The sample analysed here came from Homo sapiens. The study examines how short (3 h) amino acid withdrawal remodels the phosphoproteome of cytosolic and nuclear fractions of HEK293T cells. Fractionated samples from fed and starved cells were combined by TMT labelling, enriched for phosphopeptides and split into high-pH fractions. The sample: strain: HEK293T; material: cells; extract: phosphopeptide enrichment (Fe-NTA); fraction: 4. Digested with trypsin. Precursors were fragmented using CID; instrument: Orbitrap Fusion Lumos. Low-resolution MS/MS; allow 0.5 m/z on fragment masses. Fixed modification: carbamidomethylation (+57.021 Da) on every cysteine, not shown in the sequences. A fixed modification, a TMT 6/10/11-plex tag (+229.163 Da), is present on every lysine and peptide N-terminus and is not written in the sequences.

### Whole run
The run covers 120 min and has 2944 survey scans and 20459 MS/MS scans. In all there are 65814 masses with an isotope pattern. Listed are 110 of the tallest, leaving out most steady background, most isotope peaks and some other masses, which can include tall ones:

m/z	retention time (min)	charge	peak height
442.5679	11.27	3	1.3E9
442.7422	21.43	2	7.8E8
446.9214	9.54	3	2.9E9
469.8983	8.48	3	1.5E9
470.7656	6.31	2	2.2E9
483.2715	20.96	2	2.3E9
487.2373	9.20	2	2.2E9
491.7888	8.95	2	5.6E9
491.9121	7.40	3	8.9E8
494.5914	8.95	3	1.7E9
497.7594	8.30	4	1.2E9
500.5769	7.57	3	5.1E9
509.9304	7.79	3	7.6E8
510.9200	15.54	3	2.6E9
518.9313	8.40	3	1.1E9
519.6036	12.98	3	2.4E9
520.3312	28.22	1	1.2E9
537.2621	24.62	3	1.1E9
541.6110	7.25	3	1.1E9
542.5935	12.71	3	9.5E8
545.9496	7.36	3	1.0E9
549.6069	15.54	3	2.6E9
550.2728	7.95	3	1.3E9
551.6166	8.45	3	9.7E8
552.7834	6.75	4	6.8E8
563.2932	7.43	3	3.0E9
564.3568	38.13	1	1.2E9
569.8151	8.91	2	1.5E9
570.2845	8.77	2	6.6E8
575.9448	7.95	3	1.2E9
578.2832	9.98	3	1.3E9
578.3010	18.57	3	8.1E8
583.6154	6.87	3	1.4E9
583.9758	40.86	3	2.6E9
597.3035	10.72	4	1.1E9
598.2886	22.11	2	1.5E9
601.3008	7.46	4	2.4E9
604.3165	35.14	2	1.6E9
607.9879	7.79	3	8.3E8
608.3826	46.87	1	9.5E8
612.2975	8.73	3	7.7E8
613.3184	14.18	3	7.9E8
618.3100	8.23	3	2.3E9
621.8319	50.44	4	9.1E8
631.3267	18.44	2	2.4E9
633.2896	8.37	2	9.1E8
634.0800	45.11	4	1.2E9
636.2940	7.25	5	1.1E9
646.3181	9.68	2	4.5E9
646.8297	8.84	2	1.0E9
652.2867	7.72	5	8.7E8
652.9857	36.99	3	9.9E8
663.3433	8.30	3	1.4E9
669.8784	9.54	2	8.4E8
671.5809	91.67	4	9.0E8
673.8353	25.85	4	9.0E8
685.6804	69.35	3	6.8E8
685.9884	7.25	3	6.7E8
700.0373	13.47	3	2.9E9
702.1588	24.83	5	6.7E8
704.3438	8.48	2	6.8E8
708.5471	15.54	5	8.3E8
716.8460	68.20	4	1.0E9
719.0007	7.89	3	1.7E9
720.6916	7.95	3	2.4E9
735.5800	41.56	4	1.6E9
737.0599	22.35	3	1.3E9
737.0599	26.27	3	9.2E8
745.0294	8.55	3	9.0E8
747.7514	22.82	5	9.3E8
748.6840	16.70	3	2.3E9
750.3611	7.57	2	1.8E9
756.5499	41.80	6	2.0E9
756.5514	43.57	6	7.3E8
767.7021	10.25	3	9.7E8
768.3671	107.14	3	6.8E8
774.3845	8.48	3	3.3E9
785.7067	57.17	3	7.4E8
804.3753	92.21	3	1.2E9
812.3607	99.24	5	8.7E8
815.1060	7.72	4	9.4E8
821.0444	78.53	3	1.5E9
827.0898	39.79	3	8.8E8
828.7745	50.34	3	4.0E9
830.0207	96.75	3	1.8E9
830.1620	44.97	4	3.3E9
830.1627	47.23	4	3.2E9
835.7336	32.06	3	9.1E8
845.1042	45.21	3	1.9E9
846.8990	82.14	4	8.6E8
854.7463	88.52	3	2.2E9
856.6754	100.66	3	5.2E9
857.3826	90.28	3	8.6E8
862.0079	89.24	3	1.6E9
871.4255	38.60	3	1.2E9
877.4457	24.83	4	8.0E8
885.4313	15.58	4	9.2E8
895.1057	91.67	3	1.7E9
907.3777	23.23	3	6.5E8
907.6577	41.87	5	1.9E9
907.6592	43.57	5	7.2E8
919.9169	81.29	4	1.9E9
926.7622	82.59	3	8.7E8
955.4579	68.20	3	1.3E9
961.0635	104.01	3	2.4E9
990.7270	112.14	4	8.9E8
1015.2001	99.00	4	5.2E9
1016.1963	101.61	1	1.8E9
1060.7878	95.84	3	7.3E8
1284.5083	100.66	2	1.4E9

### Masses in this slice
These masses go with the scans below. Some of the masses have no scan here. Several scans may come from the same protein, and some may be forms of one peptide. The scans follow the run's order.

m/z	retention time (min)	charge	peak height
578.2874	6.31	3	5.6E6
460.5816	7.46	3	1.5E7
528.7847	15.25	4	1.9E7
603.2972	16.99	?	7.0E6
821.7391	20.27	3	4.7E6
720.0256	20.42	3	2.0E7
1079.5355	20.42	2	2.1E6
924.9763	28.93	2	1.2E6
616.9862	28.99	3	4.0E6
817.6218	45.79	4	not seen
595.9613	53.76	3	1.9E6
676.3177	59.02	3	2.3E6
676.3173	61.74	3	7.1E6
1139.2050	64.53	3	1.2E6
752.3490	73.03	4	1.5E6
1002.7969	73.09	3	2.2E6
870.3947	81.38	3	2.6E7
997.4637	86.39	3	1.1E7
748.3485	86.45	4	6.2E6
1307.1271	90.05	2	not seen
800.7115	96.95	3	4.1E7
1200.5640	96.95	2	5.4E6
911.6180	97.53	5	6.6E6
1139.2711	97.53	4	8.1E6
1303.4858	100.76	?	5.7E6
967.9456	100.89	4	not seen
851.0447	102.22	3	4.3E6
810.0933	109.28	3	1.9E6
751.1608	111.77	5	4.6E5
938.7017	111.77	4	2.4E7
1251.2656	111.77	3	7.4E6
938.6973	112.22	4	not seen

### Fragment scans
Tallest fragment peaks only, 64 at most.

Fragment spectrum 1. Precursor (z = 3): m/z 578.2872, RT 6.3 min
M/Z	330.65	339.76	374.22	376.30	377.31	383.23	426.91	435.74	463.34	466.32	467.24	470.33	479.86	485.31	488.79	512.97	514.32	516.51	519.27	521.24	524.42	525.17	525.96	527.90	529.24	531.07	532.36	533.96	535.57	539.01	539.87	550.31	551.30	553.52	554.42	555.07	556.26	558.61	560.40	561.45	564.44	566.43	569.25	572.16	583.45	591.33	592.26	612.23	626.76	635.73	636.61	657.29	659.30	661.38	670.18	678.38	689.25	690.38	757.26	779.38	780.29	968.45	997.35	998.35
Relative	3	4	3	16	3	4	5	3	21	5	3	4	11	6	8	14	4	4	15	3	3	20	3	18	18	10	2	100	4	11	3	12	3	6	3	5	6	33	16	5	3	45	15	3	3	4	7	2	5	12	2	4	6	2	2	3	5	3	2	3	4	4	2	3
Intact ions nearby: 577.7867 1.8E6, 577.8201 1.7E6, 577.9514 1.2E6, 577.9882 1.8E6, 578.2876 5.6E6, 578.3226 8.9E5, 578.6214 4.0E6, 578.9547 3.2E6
Plausible peptides:
1) AT(ph)STSPNSQSSK (toss-up, 45%)
2) ATS(ph)TSPNSQSSK (long shot, 35%)
3) ATSTS(ph)PNSQSSK (long shot, 10%)
Annotated peaks (first sequence):
y1	376.30
y1 isotope	377.31
y2	463.34
y7^2	488.79
b8-H2O^2	519.27
y3	550.31
b3	569.25
b10^2	635.73
b5-H3PO4	659.30
y4	678.38
b5	757.26
b7	968.45

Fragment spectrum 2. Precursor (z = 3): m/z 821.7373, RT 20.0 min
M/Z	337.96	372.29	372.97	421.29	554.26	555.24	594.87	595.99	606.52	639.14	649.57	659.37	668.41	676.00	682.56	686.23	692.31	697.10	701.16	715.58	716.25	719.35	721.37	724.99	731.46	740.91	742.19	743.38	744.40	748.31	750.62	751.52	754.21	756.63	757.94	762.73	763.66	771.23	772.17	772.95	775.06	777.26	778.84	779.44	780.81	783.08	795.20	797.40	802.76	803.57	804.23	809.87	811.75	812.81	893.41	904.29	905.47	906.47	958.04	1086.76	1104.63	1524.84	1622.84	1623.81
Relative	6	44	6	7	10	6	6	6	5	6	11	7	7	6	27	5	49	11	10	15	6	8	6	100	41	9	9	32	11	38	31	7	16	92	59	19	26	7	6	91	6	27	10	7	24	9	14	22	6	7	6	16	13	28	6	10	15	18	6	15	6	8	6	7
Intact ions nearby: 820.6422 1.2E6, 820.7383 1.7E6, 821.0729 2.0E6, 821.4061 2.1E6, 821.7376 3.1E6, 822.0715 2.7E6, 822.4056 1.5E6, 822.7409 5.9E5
Plausible peptides:
1) SKS(ph)PPKS(ph)PEEEGAVSS (very likely, 85%)
2) S(ph)KSPPKS(ph)PEEEGAVSS (long shot, 15%)
Annotated peaks (first sequence):
b2^2	337.96
b3-H3PO4^2	372.29
b10-H3PO4^3	606.52
b10^3	639.14
b11-H3PO4^3	649.57
b12-H3PO4^3	668.41
b13-H3PO4^3	692.31
b6^2	697.10
b12^3	701.16
b13^3	724.99
b7-H3PO4^2	731.46
b3-H3PO4	743.38
b3-H3PO4 isotope	744.40
b15-H3PO4^3 or y12-H2O^2	754.21
b14^3	757.94
y12^2	763.66
b7^2 or b15-H2O^3	780.81
y13^2	811.75
b9^2	893.41
y9	904.29
b10^2	958.04
b13^2	1086.76
y13-H3PO4	1524.84
y13	1622.84
y13 isotope	1623.81

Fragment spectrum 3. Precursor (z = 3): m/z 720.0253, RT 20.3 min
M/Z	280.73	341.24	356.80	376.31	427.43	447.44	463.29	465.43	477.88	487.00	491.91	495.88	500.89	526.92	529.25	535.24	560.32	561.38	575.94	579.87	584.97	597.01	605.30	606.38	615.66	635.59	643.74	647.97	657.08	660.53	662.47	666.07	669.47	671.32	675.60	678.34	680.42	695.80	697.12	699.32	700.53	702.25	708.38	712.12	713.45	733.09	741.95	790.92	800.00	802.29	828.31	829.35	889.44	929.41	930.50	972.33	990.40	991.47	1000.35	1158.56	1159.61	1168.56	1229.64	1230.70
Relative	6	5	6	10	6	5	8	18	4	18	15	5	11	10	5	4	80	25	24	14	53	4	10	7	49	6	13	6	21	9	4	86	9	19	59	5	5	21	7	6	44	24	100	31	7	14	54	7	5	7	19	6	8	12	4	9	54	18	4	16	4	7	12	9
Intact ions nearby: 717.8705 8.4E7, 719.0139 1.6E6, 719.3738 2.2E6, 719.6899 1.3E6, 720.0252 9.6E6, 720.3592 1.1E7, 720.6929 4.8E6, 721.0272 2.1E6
Plausible peptides:
1) PSDSVSSTPAATST(ph)PSK (likely, 65%)
2) PSDSVSSTPAATS(ph)TPSK (long shot, 30%)
Annotated peaks (first sequence):
y3^2	280.73
y1	376.31
y2	463.29
y6^2	465.43
b8^2	495.88
y7^2	500.89
b3	529.25
b9-H2O^2	535.24
y3	560.32
y3 isotope	561.38
y9-H2O^2	575.94
b10^2	579.87
y9^2	584.97
b11^2	615.66
y10^2	635.59
b12-H2O^2	657.08
b12^2	666.07
b13-H2O^2	700.53
b14-H2O^2	790.92
b6	802.29
y5	828.31
y5 isotope	829.35
b7	889.44
y6	929.41
y6 isotope	930.50
b8	990.40
b8 isotope	991.47
y7	1000.35
b10	1158.56
b10 isotope	1159.61
y9	1168.56
b11	1229.64
b11 isotope	1230.70

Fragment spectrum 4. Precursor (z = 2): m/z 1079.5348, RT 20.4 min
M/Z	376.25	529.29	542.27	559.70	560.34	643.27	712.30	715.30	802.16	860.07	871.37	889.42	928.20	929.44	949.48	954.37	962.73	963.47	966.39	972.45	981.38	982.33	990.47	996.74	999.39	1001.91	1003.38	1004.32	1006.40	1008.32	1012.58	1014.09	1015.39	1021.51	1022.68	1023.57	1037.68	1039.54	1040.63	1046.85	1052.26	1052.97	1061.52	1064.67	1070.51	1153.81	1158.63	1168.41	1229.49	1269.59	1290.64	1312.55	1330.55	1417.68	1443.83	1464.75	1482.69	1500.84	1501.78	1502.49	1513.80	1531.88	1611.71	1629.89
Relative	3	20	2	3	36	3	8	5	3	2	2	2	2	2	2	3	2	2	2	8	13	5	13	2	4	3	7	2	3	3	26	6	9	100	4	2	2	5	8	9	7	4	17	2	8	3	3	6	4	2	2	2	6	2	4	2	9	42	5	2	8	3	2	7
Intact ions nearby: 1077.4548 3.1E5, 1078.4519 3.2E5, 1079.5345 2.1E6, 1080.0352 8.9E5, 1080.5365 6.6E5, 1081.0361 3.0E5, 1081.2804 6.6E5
Plausible peptides:
1) PSDSVSSTPAATST(ph)PSK (very likely, 90%)
Annotated peaks:
y1	376.25
b3	529.29
y3	560.34
y4-H3PO4	643.27
b5	715.30
b7-H2O	871.37
b7	889.42
y6	929.44
b8-H2O	972.45
b8	990.47
b10	1158.63
y9	1168.41
b11	1229.49
b12	1330.55
b13	1417.68
y12	1443.83
b14-H3PO4	1500.84
b14-H3PO4 isotope	1501.78
y14-H3PO4	1531.88
y14	1629.89

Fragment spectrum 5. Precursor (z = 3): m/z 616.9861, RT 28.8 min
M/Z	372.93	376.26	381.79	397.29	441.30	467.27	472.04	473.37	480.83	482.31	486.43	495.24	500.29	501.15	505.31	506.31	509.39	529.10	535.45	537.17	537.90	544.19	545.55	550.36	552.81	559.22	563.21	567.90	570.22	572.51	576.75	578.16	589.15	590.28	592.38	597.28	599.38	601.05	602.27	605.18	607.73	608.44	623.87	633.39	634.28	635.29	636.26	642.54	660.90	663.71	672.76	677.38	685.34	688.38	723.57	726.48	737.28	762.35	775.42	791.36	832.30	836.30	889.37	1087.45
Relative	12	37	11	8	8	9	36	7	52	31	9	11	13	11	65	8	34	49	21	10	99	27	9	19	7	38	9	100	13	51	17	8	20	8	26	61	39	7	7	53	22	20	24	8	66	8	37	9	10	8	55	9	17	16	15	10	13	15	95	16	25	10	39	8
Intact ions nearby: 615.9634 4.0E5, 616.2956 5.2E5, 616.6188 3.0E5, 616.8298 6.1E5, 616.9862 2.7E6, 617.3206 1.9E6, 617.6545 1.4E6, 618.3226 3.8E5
Plausible peptides:
1) PAS(ph)PIGGPTQEEK (near certain, 99%)
Annotated peaks:
y1	376.26
y4^2	381.79
b3-H3PO4	467.27
y6^2	480.83
b9-H3PO4^2	495.24
y2	505.31
y2 isotope	506.31
y7^2	509.39
b9-H2O^2	535.45
y8^2	537.90
b9^2	544.19
b10-H3PO4^2	559.22
b10-H2O^2	599.38
b10^2	608.44
b11-H3PO4^2	623.87
y3	634.28
y3 isotope	635.29
b11^2	672.76
b5-H3PO4 or y11-H3PO4^2	677.38
b12-H3PO4^2	688.38
y11^2	726.48
b12^2	737.28
y4	762.35
b5	775.42
b6	832.30
b7	889.37
b9	1087.45

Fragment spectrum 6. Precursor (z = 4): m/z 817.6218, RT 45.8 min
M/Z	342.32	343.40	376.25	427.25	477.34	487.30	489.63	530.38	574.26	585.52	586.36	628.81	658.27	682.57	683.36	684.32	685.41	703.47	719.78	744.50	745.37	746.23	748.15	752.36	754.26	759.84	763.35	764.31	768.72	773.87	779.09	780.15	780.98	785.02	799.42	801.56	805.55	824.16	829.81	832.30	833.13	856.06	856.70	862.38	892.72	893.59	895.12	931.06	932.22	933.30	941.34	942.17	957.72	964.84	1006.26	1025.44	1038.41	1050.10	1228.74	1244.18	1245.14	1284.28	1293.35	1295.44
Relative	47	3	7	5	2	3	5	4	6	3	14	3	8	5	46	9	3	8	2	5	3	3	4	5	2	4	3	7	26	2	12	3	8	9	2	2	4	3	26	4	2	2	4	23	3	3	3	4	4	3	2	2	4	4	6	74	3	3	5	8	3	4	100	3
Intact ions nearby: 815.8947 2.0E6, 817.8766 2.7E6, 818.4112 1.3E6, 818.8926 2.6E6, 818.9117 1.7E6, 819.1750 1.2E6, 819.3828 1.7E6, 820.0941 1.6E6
Plausible peptides:
1) NSVQSGES(ph)DS(ph)DEEEESKEPPIK (likely, 65%)
2) NSVQSGES(ph)DSDEEEES(ph)KEPPIK (long shot, 10%)
3) NSVQSGESDS(ph)DEEEES(ph)KEPPIK (long shot, 10%)
4) NSVQS(ph)GESDS(ph)DEEEESKEPPIK (long shot, 5%)
Annotated peaks (first sequence):
y4^2	342.32
y1	376.25
b3	530.38
y3	586.36
b4	658.27
y4	683.36
y4 isotope	684.32
b18-H3PO4^2	1244.18
b18^2	1293.35

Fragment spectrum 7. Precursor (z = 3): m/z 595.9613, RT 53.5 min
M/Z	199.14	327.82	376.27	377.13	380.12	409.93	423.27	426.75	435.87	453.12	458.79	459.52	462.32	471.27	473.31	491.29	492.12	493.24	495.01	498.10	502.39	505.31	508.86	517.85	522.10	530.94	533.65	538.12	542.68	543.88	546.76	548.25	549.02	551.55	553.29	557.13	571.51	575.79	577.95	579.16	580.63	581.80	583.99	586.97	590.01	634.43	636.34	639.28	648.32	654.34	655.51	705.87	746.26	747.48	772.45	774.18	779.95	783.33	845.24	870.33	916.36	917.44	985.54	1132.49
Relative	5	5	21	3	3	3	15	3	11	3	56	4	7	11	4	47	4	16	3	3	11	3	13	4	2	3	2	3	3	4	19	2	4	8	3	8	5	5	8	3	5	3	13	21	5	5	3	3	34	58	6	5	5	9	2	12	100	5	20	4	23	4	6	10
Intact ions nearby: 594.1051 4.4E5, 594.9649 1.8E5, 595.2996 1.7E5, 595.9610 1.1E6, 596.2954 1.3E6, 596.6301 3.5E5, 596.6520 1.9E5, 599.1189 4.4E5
Plausible peptides:
1) S(ph)YSVVASEYDK (toss-up, 55%)
2) SYS(ph)VVASEYDK (toss-up, 45%)
Annotated peaks (first sequence):
y1	376.27
y1 isotope	377.13
b5^2	423.27
y5^2	435.87
b6^2	458.79
y6^2	471.27
y2-H2O	473.31
y2	491.29
y2 isotope	492.12
b7-H2O^2	493.24
b7^2	502.39
b8-H3PO4^2	517.85
y3-H2O	636.34
b9-H2O^2	639.28
b9^2 or b4-H3PO4	648.32
y3	654.34
y3 isotope	655.51
b10^2	705.87
b4	746.26
b5-H3PO4	747.48
y4	783.33
b5	845.24
y5	870.33
b6	916.36
b6 isotope	917.44
b8	1132.49

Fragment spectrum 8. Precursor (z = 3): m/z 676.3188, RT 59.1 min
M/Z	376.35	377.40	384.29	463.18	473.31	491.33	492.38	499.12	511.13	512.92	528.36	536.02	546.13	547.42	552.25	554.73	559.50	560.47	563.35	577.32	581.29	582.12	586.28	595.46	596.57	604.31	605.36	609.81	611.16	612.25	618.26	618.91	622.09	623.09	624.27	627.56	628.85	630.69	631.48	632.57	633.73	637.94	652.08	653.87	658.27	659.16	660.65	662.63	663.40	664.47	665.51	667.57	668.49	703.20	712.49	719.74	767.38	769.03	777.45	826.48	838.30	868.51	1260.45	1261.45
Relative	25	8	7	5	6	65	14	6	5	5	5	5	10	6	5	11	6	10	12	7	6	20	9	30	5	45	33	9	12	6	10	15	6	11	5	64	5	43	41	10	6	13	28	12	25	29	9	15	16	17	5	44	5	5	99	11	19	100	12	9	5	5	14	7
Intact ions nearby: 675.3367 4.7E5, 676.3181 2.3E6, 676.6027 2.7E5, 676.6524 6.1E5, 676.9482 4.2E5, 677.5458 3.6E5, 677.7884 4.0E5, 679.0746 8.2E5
Plausible peptides:
1) TSS(ph)EASMDAAYLDK (long shot, 30%)
2) TSSEAS(ph)MDAAYLDK (long shot, 25%)
3) TS(ph)SEASMDAAYLDK (long shot, 25%)
4) T(ph)SSEASMDAAYLDK (long shot, 15%)
Annotated peaks (first sequence):
y1	376.35
y1 isotope	377.40
y4^2	384.29
y2-H2O	473.31
y2	491.33
y2 isotope	492.38
y7^2	512.92
b9-H3PO4^2	546.13
y3-H2O or b9-H2O^2	586.28
b9^2	595.46
y3	604.31
b10^2	630.69
b11-H3PO4^2	663.40
b11-H2O^2	703.20
b11^2	712.49
b12-H3PO4^2	719.74
y4	767.38
b12^2	769.03
b13-H3PO4^2	777.45
b13^2	826.48
y5	838.30
b10	1260.45
b10 isotope	1261.45

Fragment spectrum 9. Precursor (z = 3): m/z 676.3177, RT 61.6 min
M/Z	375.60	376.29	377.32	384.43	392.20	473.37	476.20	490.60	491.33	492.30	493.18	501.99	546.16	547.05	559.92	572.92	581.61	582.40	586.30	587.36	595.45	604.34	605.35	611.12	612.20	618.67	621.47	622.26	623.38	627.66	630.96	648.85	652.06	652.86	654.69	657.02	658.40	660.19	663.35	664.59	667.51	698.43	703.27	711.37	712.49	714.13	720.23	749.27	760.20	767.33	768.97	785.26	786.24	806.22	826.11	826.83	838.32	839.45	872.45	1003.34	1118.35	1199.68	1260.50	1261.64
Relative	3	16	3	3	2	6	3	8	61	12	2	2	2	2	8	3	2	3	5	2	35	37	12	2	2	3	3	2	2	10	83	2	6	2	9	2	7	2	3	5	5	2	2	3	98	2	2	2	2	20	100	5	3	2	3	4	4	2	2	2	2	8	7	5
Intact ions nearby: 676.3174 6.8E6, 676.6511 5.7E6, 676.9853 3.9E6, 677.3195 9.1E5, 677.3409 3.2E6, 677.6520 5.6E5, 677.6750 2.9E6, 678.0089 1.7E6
Plausible peptides:
1) TS(ph)SEASMDAAYLDK (toss-up, 45%)
2) TSS(ph)EASMDAAYLDK (long shot, 35%)
3) T(ph)SSEASMDAAYLDK (long shot, 20%)
Annotated peaks (first sequence):
y1	376.29
y1 isotope	377.32
y2-H2O	473.37
y2	491.33
y2 isotope	492.30
b8^2	559.92
b9^2	595.45
y3	604.34
y3 isotope	605.35
b10^2	630.96
b11-H3PO4^2	663.35
b11^2	712.49
b5-H2O or y4	767.33
b12^2	768.97
b5	785.26
b5 isotope	786.24
y5	838.32
y5 isotope	839.45
b6	872.45
b7	1003.34
b10	1260.50
b10 isotope	1261.64

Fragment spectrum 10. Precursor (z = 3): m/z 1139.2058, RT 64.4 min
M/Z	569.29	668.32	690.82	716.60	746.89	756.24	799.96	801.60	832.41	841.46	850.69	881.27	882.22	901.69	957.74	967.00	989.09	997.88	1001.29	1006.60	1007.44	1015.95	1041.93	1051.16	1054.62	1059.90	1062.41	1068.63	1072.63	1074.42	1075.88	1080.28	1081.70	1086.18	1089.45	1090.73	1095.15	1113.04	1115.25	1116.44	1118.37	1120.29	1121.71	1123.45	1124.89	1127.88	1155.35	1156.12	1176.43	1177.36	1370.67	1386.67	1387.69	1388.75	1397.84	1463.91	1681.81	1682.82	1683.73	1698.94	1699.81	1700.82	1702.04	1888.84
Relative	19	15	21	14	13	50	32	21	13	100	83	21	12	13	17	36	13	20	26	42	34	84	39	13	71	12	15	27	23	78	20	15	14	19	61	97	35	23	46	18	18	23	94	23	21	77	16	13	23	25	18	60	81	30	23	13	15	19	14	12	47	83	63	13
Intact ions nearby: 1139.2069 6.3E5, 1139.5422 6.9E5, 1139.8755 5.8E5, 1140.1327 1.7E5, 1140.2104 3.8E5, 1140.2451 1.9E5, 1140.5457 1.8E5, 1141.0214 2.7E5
Plausible peptides:
1) RNSVDTATSSSLST(ph)PSEPLSPTSSLGEERN (likely, 75%)
2) RNSVDTATSSSLS(ph)TPSEPLSPTSSLGEERN (long shot, 5%)
Annotated peaks (first sequence):
b3-H2O	569.29
b4-H2O or b11^2	668.32
b5 or y15^2	801.60
y16^2	850.69
b17-H2O^2	1006.60
b17^2	1015.95
b8	1074.42
y10	1089.45
b29^3	1095.15
b20-H3PO4^2	1115.25
y21^2	1127.88
y11	1176.43
y13	1386.67
b25-H2O^2	1397.84
y16-H2O	1681.81
y16	1699.81

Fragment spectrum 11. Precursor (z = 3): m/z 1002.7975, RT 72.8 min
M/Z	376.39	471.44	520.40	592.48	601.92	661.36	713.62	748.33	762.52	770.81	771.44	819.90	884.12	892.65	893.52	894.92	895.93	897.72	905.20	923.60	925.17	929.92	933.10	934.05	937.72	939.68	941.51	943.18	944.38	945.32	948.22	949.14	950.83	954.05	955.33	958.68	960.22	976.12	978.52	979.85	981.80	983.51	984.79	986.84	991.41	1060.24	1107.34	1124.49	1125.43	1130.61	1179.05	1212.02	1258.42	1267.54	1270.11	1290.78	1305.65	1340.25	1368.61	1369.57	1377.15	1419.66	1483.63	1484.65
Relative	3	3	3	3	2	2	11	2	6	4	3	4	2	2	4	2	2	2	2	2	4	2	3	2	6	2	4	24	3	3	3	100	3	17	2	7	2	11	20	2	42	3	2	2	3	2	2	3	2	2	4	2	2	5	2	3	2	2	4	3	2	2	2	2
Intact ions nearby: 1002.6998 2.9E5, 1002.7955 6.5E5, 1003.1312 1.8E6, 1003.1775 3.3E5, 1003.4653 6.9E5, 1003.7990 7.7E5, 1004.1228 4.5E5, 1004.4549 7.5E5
Plausible peptides:
1) VANFSNM(ox)DEDDIELEPERNS(ph)K (near certain, 99%)
Annotated peaks:
y1	376.39
y6-H3PO4^2	471.44
y6^2	520.40
y8-H3PO4^2	592.48
b4	661.36
y10-H3PO4^2	713.62
y10^2	762.52
y11^2	819.90
y6-H3PO4	941.51
y20-H3PO4^2	1290.78
b10	1368.61
b10 isotope	1369.57
b11	1483.63

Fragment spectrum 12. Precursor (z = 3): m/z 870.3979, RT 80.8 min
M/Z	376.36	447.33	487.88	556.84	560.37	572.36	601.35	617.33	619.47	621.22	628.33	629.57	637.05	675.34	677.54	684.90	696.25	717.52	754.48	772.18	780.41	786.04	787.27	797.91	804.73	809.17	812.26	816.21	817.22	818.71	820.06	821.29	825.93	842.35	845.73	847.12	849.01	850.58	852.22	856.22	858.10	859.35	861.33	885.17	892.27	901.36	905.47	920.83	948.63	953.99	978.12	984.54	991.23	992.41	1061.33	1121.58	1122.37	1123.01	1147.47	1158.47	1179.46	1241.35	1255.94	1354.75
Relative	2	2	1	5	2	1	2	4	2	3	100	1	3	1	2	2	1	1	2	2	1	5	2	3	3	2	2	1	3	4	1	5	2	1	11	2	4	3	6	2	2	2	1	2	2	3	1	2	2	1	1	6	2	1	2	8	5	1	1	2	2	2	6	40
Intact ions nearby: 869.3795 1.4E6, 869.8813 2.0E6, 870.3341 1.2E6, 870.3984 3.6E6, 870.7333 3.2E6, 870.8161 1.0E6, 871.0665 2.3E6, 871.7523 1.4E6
Plausible peptides:
1) MDT(ph)PEDQDLPPCPEDIAK (near certain, 99%)
Annotated peaks:
y1	376.36
y9-H2O^2	619.47
y9^2	628.33
y5	804.73
b12-H2O^2	845.73
y9	1255.94
b9	1354.75

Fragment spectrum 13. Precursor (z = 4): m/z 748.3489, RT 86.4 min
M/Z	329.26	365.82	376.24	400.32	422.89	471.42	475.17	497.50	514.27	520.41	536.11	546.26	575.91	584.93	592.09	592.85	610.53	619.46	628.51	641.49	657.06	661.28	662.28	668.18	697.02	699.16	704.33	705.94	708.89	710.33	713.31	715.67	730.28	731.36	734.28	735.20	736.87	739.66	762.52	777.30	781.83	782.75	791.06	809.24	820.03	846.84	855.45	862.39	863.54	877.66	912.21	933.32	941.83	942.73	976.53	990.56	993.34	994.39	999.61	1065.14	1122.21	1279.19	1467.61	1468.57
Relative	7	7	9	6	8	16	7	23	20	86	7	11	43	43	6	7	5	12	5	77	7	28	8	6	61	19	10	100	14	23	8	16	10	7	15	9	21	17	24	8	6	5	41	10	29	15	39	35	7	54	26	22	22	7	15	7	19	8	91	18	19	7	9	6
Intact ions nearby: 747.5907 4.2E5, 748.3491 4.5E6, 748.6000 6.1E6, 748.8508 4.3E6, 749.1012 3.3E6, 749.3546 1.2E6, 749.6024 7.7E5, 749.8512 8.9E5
Relative to scan 11, the neutral mass is about 16.00 Da lighter. Shared peaks include scan 11's b4, y1, y6^2, y10^2 and y11^2. Shifted by that mass: scan 11's b11 to 1467.61.
Plausible peptides:
1) VANFSNMDEDDIELEPERNS(ph)K (near certain, 99%)
Annotated peaks:
y1	376.24
b2	400.32
b3	514.27
y6^2	520.41
y7-H3PO4^2	536.11
y7^2	584.93
b9^2	619.46
y13^3	628.51
y8^2	641.49
b4	661.28
b4 isotope	662.28
y9^2	705.94
y15^3	710.33
y10-H3PO4^2	713.31
b5-H2O	730.28
b11^2	734.28
y10^2	762.52
y17^3	777.30
b12-H2O^2	781.83
b12^2	791.06
y11^2	820.03
b13^2	855.45
b6	862.39
b6 isotope	863.54
y12^2	877.66
b14^2	912.21
y13^2	941.83
b15^2	976.53
y14-H2O^2	990.56
b7	993.34
b7 isotope	994.39
y14^2	999.61
y15^2	1065.14
y16^2	1122.21
b11	1467.61
b11 isotope	1468.57

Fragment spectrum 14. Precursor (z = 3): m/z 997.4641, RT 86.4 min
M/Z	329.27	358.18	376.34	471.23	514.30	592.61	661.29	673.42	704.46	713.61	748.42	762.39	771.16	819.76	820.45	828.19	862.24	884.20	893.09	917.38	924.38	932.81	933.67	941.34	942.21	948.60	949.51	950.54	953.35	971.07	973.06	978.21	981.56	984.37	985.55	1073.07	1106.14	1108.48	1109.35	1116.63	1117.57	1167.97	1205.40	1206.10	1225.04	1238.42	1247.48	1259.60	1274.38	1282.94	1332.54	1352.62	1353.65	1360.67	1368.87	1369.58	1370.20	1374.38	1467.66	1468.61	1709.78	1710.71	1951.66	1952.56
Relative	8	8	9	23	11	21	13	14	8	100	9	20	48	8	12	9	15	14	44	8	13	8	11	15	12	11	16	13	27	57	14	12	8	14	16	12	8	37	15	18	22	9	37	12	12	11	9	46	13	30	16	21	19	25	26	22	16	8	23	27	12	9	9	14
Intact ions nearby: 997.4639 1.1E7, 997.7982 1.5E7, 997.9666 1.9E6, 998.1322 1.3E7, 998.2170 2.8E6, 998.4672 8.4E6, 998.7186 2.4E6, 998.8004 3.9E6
The same neutral mass as scan 13, in a different charge state and at about the same time. The peaks in common include scan 13's b3, b4, b11, y1, y10^2 and y11^2.
Plausible peptides:
1) VANFSNMDEDDIELEPERNS(ph)K (near certain, 99%)
Annotated peaks:
b1	329.27
y1-H2O or y4-H3PO4^2	358.18
y1	376.34
b3	514.30
y8-H3PO4^2	592.61
b4	661.29
y10-H3PO4^2	713.61
b5	748.42
y10^2	762.39
y11-H3PO4^2	771.16
y11^2	819.76
y13-H3PO4^2	893.09
y5-H2O	924.38
y16-H3PO4^2	1073.07
b8	1108.48
b8 isotope	1109.35
y17-H3PO4^2	1116.63
b18^2	1167.97
b19^2	1225.04
y20-H3PO4^2	1282.94
b10	1352.62
b10 isotope	1353.65
b11	1467.66
b13	1709.78
b13 isotope	1710.71

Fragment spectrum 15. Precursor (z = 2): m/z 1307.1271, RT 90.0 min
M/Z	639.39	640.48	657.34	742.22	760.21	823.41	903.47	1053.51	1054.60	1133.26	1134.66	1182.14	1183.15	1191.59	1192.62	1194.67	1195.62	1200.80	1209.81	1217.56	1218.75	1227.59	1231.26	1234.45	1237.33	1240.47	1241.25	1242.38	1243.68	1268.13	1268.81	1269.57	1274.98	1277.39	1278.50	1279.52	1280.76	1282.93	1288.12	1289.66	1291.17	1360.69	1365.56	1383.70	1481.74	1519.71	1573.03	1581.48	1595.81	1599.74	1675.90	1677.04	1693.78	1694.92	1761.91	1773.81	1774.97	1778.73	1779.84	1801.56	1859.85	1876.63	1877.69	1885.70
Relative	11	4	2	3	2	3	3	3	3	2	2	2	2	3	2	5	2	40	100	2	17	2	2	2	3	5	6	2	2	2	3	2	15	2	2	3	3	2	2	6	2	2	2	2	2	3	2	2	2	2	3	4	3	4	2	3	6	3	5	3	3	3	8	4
Plausible peptides:
1) GRLTPS(ph)PDIIVLSDNEASS(ph)PR (toss-up, 60%)
2) GRLTPS(ph)PDIIVLSDNEAS(ph)SPR (long shot, 15%)
3) GRLT(ph)PSPDIIVLSDNEASS(ph)PR (long shot, 10%)
Annotated peaks (first sequence):
b4-H2O	639.39
y7-H3PO4	742.22
b6-H3PO4	823.41
b6-H2O	903.47
a9	1218.75
b11-H3PO4	1360.69
y14	1595.81
y16-H3PO4	1761.91
b14	1773.81
y16	1859.85

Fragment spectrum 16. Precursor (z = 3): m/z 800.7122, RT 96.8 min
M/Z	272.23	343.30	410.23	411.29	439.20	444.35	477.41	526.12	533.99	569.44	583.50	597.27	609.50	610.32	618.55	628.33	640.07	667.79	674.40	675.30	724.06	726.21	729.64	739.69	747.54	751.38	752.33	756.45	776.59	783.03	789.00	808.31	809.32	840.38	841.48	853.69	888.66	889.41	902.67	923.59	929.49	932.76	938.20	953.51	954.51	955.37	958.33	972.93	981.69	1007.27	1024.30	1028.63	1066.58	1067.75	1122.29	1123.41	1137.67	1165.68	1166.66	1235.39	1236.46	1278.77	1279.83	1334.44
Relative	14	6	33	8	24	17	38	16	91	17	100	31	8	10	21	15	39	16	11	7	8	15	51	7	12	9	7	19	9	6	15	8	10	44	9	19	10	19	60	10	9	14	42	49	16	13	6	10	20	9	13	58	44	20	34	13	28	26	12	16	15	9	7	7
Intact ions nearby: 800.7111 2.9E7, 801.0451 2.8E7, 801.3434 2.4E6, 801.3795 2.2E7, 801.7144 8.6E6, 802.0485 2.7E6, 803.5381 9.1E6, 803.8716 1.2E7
Plausible peptides:
1) LTPSPDIIVLS(ph)DNEASS(ph)PR (very likely, 95%)
Annotated peaks:
y2	272.23
b1	343.30
y3	439.20
b2	444.35
b7^2	477.41
y4	526.12
b8^2	533.99
y10-H3PO4^2	569.44
b9^2	583.50
y5	597.27
b4-H2O	610.32
y10^2 or y11-H3PO4^2	618.55
b4 or y6-H3PO4	628.33
b10^2	640.07
y11^2	667.79
b11-H3PO4^2	674.40
y6	726.21
b13-H3PO4^2	789.00
y7 or b6	840.38
b14-H3PO4^2	853.69
b14^2	902.67
b16-H3PO4^2	932.76
b15^2	938.20
b7	953.51
b7 isotope	954.51
y8	955.37
b16^2	981.69
y9-H3PO4	1024.30
b8	1066.58
b8 isotope	1067.75
y9	1122.29
y9 isotope	1123.41
b9	1165.68
b9 isotope	1166.66
y10	1235.39
b10	1278.77
b10 isotope	1279.83
y11	1334.44

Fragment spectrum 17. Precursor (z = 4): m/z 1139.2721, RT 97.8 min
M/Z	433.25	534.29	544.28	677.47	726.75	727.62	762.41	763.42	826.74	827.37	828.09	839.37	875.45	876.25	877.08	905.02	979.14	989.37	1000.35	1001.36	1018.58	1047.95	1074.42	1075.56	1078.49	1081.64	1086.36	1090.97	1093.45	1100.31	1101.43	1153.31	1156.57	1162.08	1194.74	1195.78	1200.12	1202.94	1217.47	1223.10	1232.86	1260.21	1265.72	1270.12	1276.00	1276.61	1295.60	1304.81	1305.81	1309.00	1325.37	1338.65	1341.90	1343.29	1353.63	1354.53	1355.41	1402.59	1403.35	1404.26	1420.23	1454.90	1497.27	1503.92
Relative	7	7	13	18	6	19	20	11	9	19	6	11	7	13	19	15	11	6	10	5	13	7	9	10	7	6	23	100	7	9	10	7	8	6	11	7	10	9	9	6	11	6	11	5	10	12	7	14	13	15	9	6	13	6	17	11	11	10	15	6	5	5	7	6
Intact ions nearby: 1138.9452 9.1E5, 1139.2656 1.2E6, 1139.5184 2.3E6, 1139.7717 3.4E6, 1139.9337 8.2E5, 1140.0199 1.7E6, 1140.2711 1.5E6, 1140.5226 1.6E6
Plausible peptides:
1) SQVPPFDSHEVAEVGFS(ph)S(ph)NDDEDKDDDVIEVTGK (very likely, 90%)
Annotated peaks:
y2	433.25
y3	534.29
b3	544.28
b10^2	677.47
b11^2	726.75
y5	762.41
y5 isotope	763.42
b13^2	827.37
y6	875.45
b15^2	905.02
b7	1000.35
b7 isotope	1001.36
y14^2	1018.58
b19^2	1202.94
b20^2	1260.21
b10	1353.63
b10 isotope	1354.53
y20^2 or y21-H3PO4^2	1402.59

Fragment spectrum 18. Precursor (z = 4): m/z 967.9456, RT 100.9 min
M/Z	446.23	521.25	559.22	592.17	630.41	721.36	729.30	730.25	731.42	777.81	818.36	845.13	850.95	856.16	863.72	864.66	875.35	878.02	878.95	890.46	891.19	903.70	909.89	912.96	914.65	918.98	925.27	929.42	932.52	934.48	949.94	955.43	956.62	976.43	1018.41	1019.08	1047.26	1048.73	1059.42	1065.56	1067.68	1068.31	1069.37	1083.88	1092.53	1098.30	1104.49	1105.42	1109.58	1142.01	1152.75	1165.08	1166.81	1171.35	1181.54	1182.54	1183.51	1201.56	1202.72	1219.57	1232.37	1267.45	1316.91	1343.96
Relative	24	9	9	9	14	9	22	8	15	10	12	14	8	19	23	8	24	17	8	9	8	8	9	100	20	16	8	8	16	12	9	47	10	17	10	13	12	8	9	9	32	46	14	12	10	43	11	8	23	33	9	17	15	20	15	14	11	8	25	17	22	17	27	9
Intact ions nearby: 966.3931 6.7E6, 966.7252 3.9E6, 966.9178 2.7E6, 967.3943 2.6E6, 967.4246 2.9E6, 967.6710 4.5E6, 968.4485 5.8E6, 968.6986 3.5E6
Plausible peptides:
1) QSKS(ph)DS(ph)DDDDLPNVTLDSVNETGSTALSIAR (long shot, 35%)
2) QS(ph)KSDS(ph)DDDDLPNVTLDSVNETGSTALSIAR (long shot, 35%)
3) QS(ph)KS(ph)DSDDDDLPNVTLDSVNETGSTALSIAR (long shot, 25%)
Annotated peaks (first sequence):
y4	446.23
y5	559.22
y6	630.41
y7	731.42
y8	818.36
y9	875.35
b11^2	912.96
y10	976.43
b13^2	1018.41
b14-H3PO4^2	1019.08
b14^2	1068.31
y30^3	1171.35
y12-H2O	1201.56
y12	1219.57
b17^2	1232.37

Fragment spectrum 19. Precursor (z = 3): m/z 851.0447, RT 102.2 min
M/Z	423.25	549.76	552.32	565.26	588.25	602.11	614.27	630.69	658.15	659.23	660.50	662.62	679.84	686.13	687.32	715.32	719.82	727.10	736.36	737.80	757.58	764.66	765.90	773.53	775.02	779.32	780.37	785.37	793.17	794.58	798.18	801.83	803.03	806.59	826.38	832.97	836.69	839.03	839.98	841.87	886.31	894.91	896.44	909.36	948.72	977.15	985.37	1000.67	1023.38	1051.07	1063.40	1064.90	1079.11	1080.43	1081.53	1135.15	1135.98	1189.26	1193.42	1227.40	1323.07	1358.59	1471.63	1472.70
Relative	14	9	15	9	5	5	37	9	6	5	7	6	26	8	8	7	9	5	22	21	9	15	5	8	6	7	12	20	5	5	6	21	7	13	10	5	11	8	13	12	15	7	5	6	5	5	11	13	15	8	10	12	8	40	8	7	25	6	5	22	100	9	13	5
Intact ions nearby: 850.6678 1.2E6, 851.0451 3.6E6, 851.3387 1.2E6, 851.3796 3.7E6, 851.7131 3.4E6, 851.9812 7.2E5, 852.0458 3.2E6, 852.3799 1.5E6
Plausible peptides:
1) SMS(ph)APSDLEMIGNEDLEFTR (toss-up, 50%)
2) S(ph)MSAPSDLEMIGNEDLEFTR (long shot, 35%)
3) SMSAPS(ph)DLEMIGNEDLEFTR (long shot, 15%)
Annotated peaks (first sequence):
y3	423.25
b8^2	549.76
y4	552.32
b9^2	614.27
b10-H3PO4^2	630.69
b10^2	679.84
b4	686.13
b11-H3PO4^2	687.32
b11^2	736.36
y13-H2O^2	775.02
y6	780.37
y14^2	841.87
b14^2	886.31
b15-H3PO4^2	894.91
y7	909.36
b7	985.37
b16^2	1000.67
y8	1023.38
y9-NH3	1063.40
b17^2	1064.90
y9	1080.43
y9 isotope	1081.53
y10	1193.42
b9	1227.40
b10	1358.59
b11	1471.63
b11 isotope	1472.70

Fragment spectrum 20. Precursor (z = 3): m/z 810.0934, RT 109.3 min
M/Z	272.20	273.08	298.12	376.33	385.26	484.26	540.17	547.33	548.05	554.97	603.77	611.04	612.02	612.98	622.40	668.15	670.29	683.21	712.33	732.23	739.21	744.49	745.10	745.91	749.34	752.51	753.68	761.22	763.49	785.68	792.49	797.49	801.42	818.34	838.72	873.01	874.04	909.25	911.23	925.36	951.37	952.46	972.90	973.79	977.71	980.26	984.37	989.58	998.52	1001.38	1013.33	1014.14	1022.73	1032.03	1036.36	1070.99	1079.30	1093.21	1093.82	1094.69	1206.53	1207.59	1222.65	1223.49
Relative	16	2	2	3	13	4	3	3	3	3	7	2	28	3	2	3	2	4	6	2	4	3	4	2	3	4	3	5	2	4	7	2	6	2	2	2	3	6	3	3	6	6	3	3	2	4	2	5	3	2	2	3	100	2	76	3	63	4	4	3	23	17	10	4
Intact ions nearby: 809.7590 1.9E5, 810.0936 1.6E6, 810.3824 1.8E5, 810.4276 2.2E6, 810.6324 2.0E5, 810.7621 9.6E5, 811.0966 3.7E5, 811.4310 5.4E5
Plausible peptides:
1) QTQT(ph)PDLLPEALEAQVLPR (very likely, 85%)
2) QT(ph)QTPDLLPEALEAQVLPR (long shot, 15%)
Annotated peaks (first sequence):
y2	272.20
y3	385.26
y4	484.26
y11^2	612.02
b4-H3PO4	670.29
y6	683.21
y8	925.36
b6	980.26
b16^2	1022.73
y18^2	1036.36
b17^2	1079.30
b8	1206.53
b8 isotope	1207.59
y11	1222.65
y11 isotope	1223.49

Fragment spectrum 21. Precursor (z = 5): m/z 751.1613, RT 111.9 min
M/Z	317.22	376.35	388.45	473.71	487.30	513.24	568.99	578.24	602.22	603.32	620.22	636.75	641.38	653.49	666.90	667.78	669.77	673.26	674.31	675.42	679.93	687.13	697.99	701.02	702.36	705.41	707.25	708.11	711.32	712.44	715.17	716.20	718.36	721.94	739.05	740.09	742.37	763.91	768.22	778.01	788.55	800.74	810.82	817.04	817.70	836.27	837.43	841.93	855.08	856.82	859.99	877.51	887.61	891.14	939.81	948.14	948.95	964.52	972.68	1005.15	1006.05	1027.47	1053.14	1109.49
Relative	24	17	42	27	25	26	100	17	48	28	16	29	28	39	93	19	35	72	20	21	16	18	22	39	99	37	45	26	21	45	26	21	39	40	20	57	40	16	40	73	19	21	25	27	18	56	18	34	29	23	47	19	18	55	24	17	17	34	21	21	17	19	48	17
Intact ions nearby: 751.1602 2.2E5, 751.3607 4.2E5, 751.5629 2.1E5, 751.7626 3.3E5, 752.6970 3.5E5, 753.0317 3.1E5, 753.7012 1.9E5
Plausible peptides:
1) APDPEGLARPVS(ph)PDS(ph)PEIISELQQYADVAAAR (near certain, 98%)
Annotated peaks:
y3	317.22
y5	487.30
b3	513.24
b9^2	568.99
y6	602.22
b11^2	666.90
y7	673.26
y7 isotope	674.31
y13^2 or a5	711.32
y8	836.27
y8 isotope	837.43
b15-H3PO4^2	891.14
b15^2 or b16-H3PO4^2	939.81
y9	964.52
b17^2	1053.14
b18^2	1109.49

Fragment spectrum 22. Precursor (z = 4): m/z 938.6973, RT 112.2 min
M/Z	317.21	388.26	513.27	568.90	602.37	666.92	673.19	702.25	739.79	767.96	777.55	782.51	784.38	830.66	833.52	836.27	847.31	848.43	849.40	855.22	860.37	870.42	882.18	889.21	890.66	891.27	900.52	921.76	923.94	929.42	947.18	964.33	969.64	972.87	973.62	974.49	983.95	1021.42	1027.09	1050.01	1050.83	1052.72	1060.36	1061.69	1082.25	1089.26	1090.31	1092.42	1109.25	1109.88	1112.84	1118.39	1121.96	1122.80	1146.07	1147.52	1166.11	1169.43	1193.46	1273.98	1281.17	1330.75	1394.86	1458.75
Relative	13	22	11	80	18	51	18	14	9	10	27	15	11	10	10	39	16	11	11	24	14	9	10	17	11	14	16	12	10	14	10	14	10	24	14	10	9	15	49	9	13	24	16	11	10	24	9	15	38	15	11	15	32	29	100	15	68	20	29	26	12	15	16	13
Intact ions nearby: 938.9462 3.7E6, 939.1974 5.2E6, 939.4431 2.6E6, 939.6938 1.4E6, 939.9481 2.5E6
Same neutral mass as scan 21, in a different charge state and at about the same time. Recurring here: that scan's b9^2, b11^2, b18^2, y3, y6, y7, y8 and y9.
Plausible peptides:
1) APDPEGLARPVS(ph)PDS(ph)PEIISELQQYADVAAAR (near certain, 98%)
Annotated peaks:
y3	317.21
y4	388.26
b3	513.27
b9^2	568.90
y6	602.37
b11^2	666.92
y7	673.19
y14^2	767.96
y8	836.27
y16^2	889.21
y9	964.33
y18^2	1021.42
y10	1092.42
b18^2	1109.25
b19^2	1166.11
b21^2	1273.98
b22^2	1330.75
b23^2	1394.86
b24^2	1458.75

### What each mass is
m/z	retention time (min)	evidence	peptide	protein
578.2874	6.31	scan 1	AT(ph)STSPNSQSSK (site uncertain)	PRRC2C
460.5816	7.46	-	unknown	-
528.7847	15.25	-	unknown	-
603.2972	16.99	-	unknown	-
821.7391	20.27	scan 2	SKS(ph)PPKS(ph)PEEEGAVSS (site uncertain)	SRSF2
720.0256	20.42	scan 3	PSDSVSSTPAATST(ph)PSK (site uncertain)	CIZ1
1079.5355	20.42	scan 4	PSDSVSSTPAATST(ph)PSK	CIZ1
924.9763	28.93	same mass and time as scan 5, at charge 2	PAS(ph)PIGGPTQEEK	EP400
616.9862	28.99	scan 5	PAS(ph)PIGGPTQEEK	EP400
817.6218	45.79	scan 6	NSVQSGES(ph)DS(ph)DEEEESKEPPIK (site uncertain)	MYCBP2
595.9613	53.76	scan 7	S(ph)YSVVASEYDK (site uncertain)	MYCBP2
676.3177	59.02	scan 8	TSS(ph)EASMDAAYLDK (site uncertain)	OBI1
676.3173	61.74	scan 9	TS(ph)SEASMDAAYLDK (site uncertain)	OBI1
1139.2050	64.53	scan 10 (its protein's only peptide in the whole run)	RNSVDTATSSSLST(ph)PSEPLSPTSSLGEERN (uncertain)	GYS1, if the peptide is right (rests on one peptide)
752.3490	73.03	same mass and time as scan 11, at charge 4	VANFSNM(ox)DEDDIELEPERNS(ph)K	CHD1
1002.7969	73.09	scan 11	VANFSNM(ox)DEDDIELEPERNS(ph)K	CHD1
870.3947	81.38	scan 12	MDT(ph)PEDQDLPPCPEDIAK	CIZ1
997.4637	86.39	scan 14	VANFSNMDEDDIELEPERNS(ph)K	CHD1
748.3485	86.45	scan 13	VANFSNMDEDDIELEPERNS(ph)K	CHD1
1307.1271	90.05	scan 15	GRLTPS(ph)PDIIVLSDNEASS(ph)PR (site uncertain)	GATAD2B
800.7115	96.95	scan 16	LTPSPDIIVLS(ph)DNEASS(ph)PR	GATAD2B
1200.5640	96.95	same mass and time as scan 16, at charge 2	LTPSPDIIVLS(ph)DNEASS(ph)PR	GATAD2B
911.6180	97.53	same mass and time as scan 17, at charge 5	SQVPPFDSHEVAEVGFS(ph)S(ph)NDDEDKDDDVIEVTGK	RAD54L2
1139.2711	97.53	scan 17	SQVPPFDSHEVAEVGFS(ph)S(ph)NDDEDKDDDVIEVTGK	RAD54L2
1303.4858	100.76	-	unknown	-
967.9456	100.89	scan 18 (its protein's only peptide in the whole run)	QSKS(ph)DS(ph)DDDDLPNVTLDSVNETGSTALSIAR (site uncertain)	KLF12 (rests on one peptide)
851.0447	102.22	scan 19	SMS(ph)APSDLEMIGNEDLEFTR (site uncertain)	HECTD4
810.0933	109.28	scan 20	QTQT(ph)PDLLPEALEAQVLPR (site uncertain)	CIZ1
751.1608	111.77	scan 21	APDPEGLARPVS(ph)PDS(ph)PEIISELQQYADVAAAR	RAD54L2
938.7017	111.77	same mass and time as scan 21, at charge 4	APDPEGLARPVS(ph)PDS(ph)PEIISELQQYADVAAAR	RAD54L2
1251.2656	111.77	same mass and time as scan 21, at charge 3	APDPEGLARPVS(ph)PDS(ph)PEIISELQQYADVAAAR	RAD54L2
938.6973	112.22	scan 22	APDPEGLARPVS(ph)PDS(ph)PEIISELQQYADVAAAR	RAD54L2

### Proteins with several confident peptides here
- Scans 3, 4, 12 and 20: 3 peptides of Cip1-interacting zinc finger protein (CIZ1, Q9ULV3). These scans cover residues 223-240, 292-310 and 572-588 of its 898 residues.
- Scans 6 and 7: 2 peptides of E3 ubiquitin-protein ligase MYCBP2 (MYCBP2, O75592). These scans cover residues 174-195 and 3476-3486 of its 4678 residues.
- Scans 15 and 16: 2 peptides of Transcriptional repressor p66-beta (GATAD2B, Q8WXI9). These scans cover residues 117-137 of its 593 residues.
- Scans 17, 21 and 22: 2 peptides of Helicase ARIP4 (RAD54L2, Q9Y4B4). These scans cover residues 1158-1189 and 1434-1467 of its 1467 residues.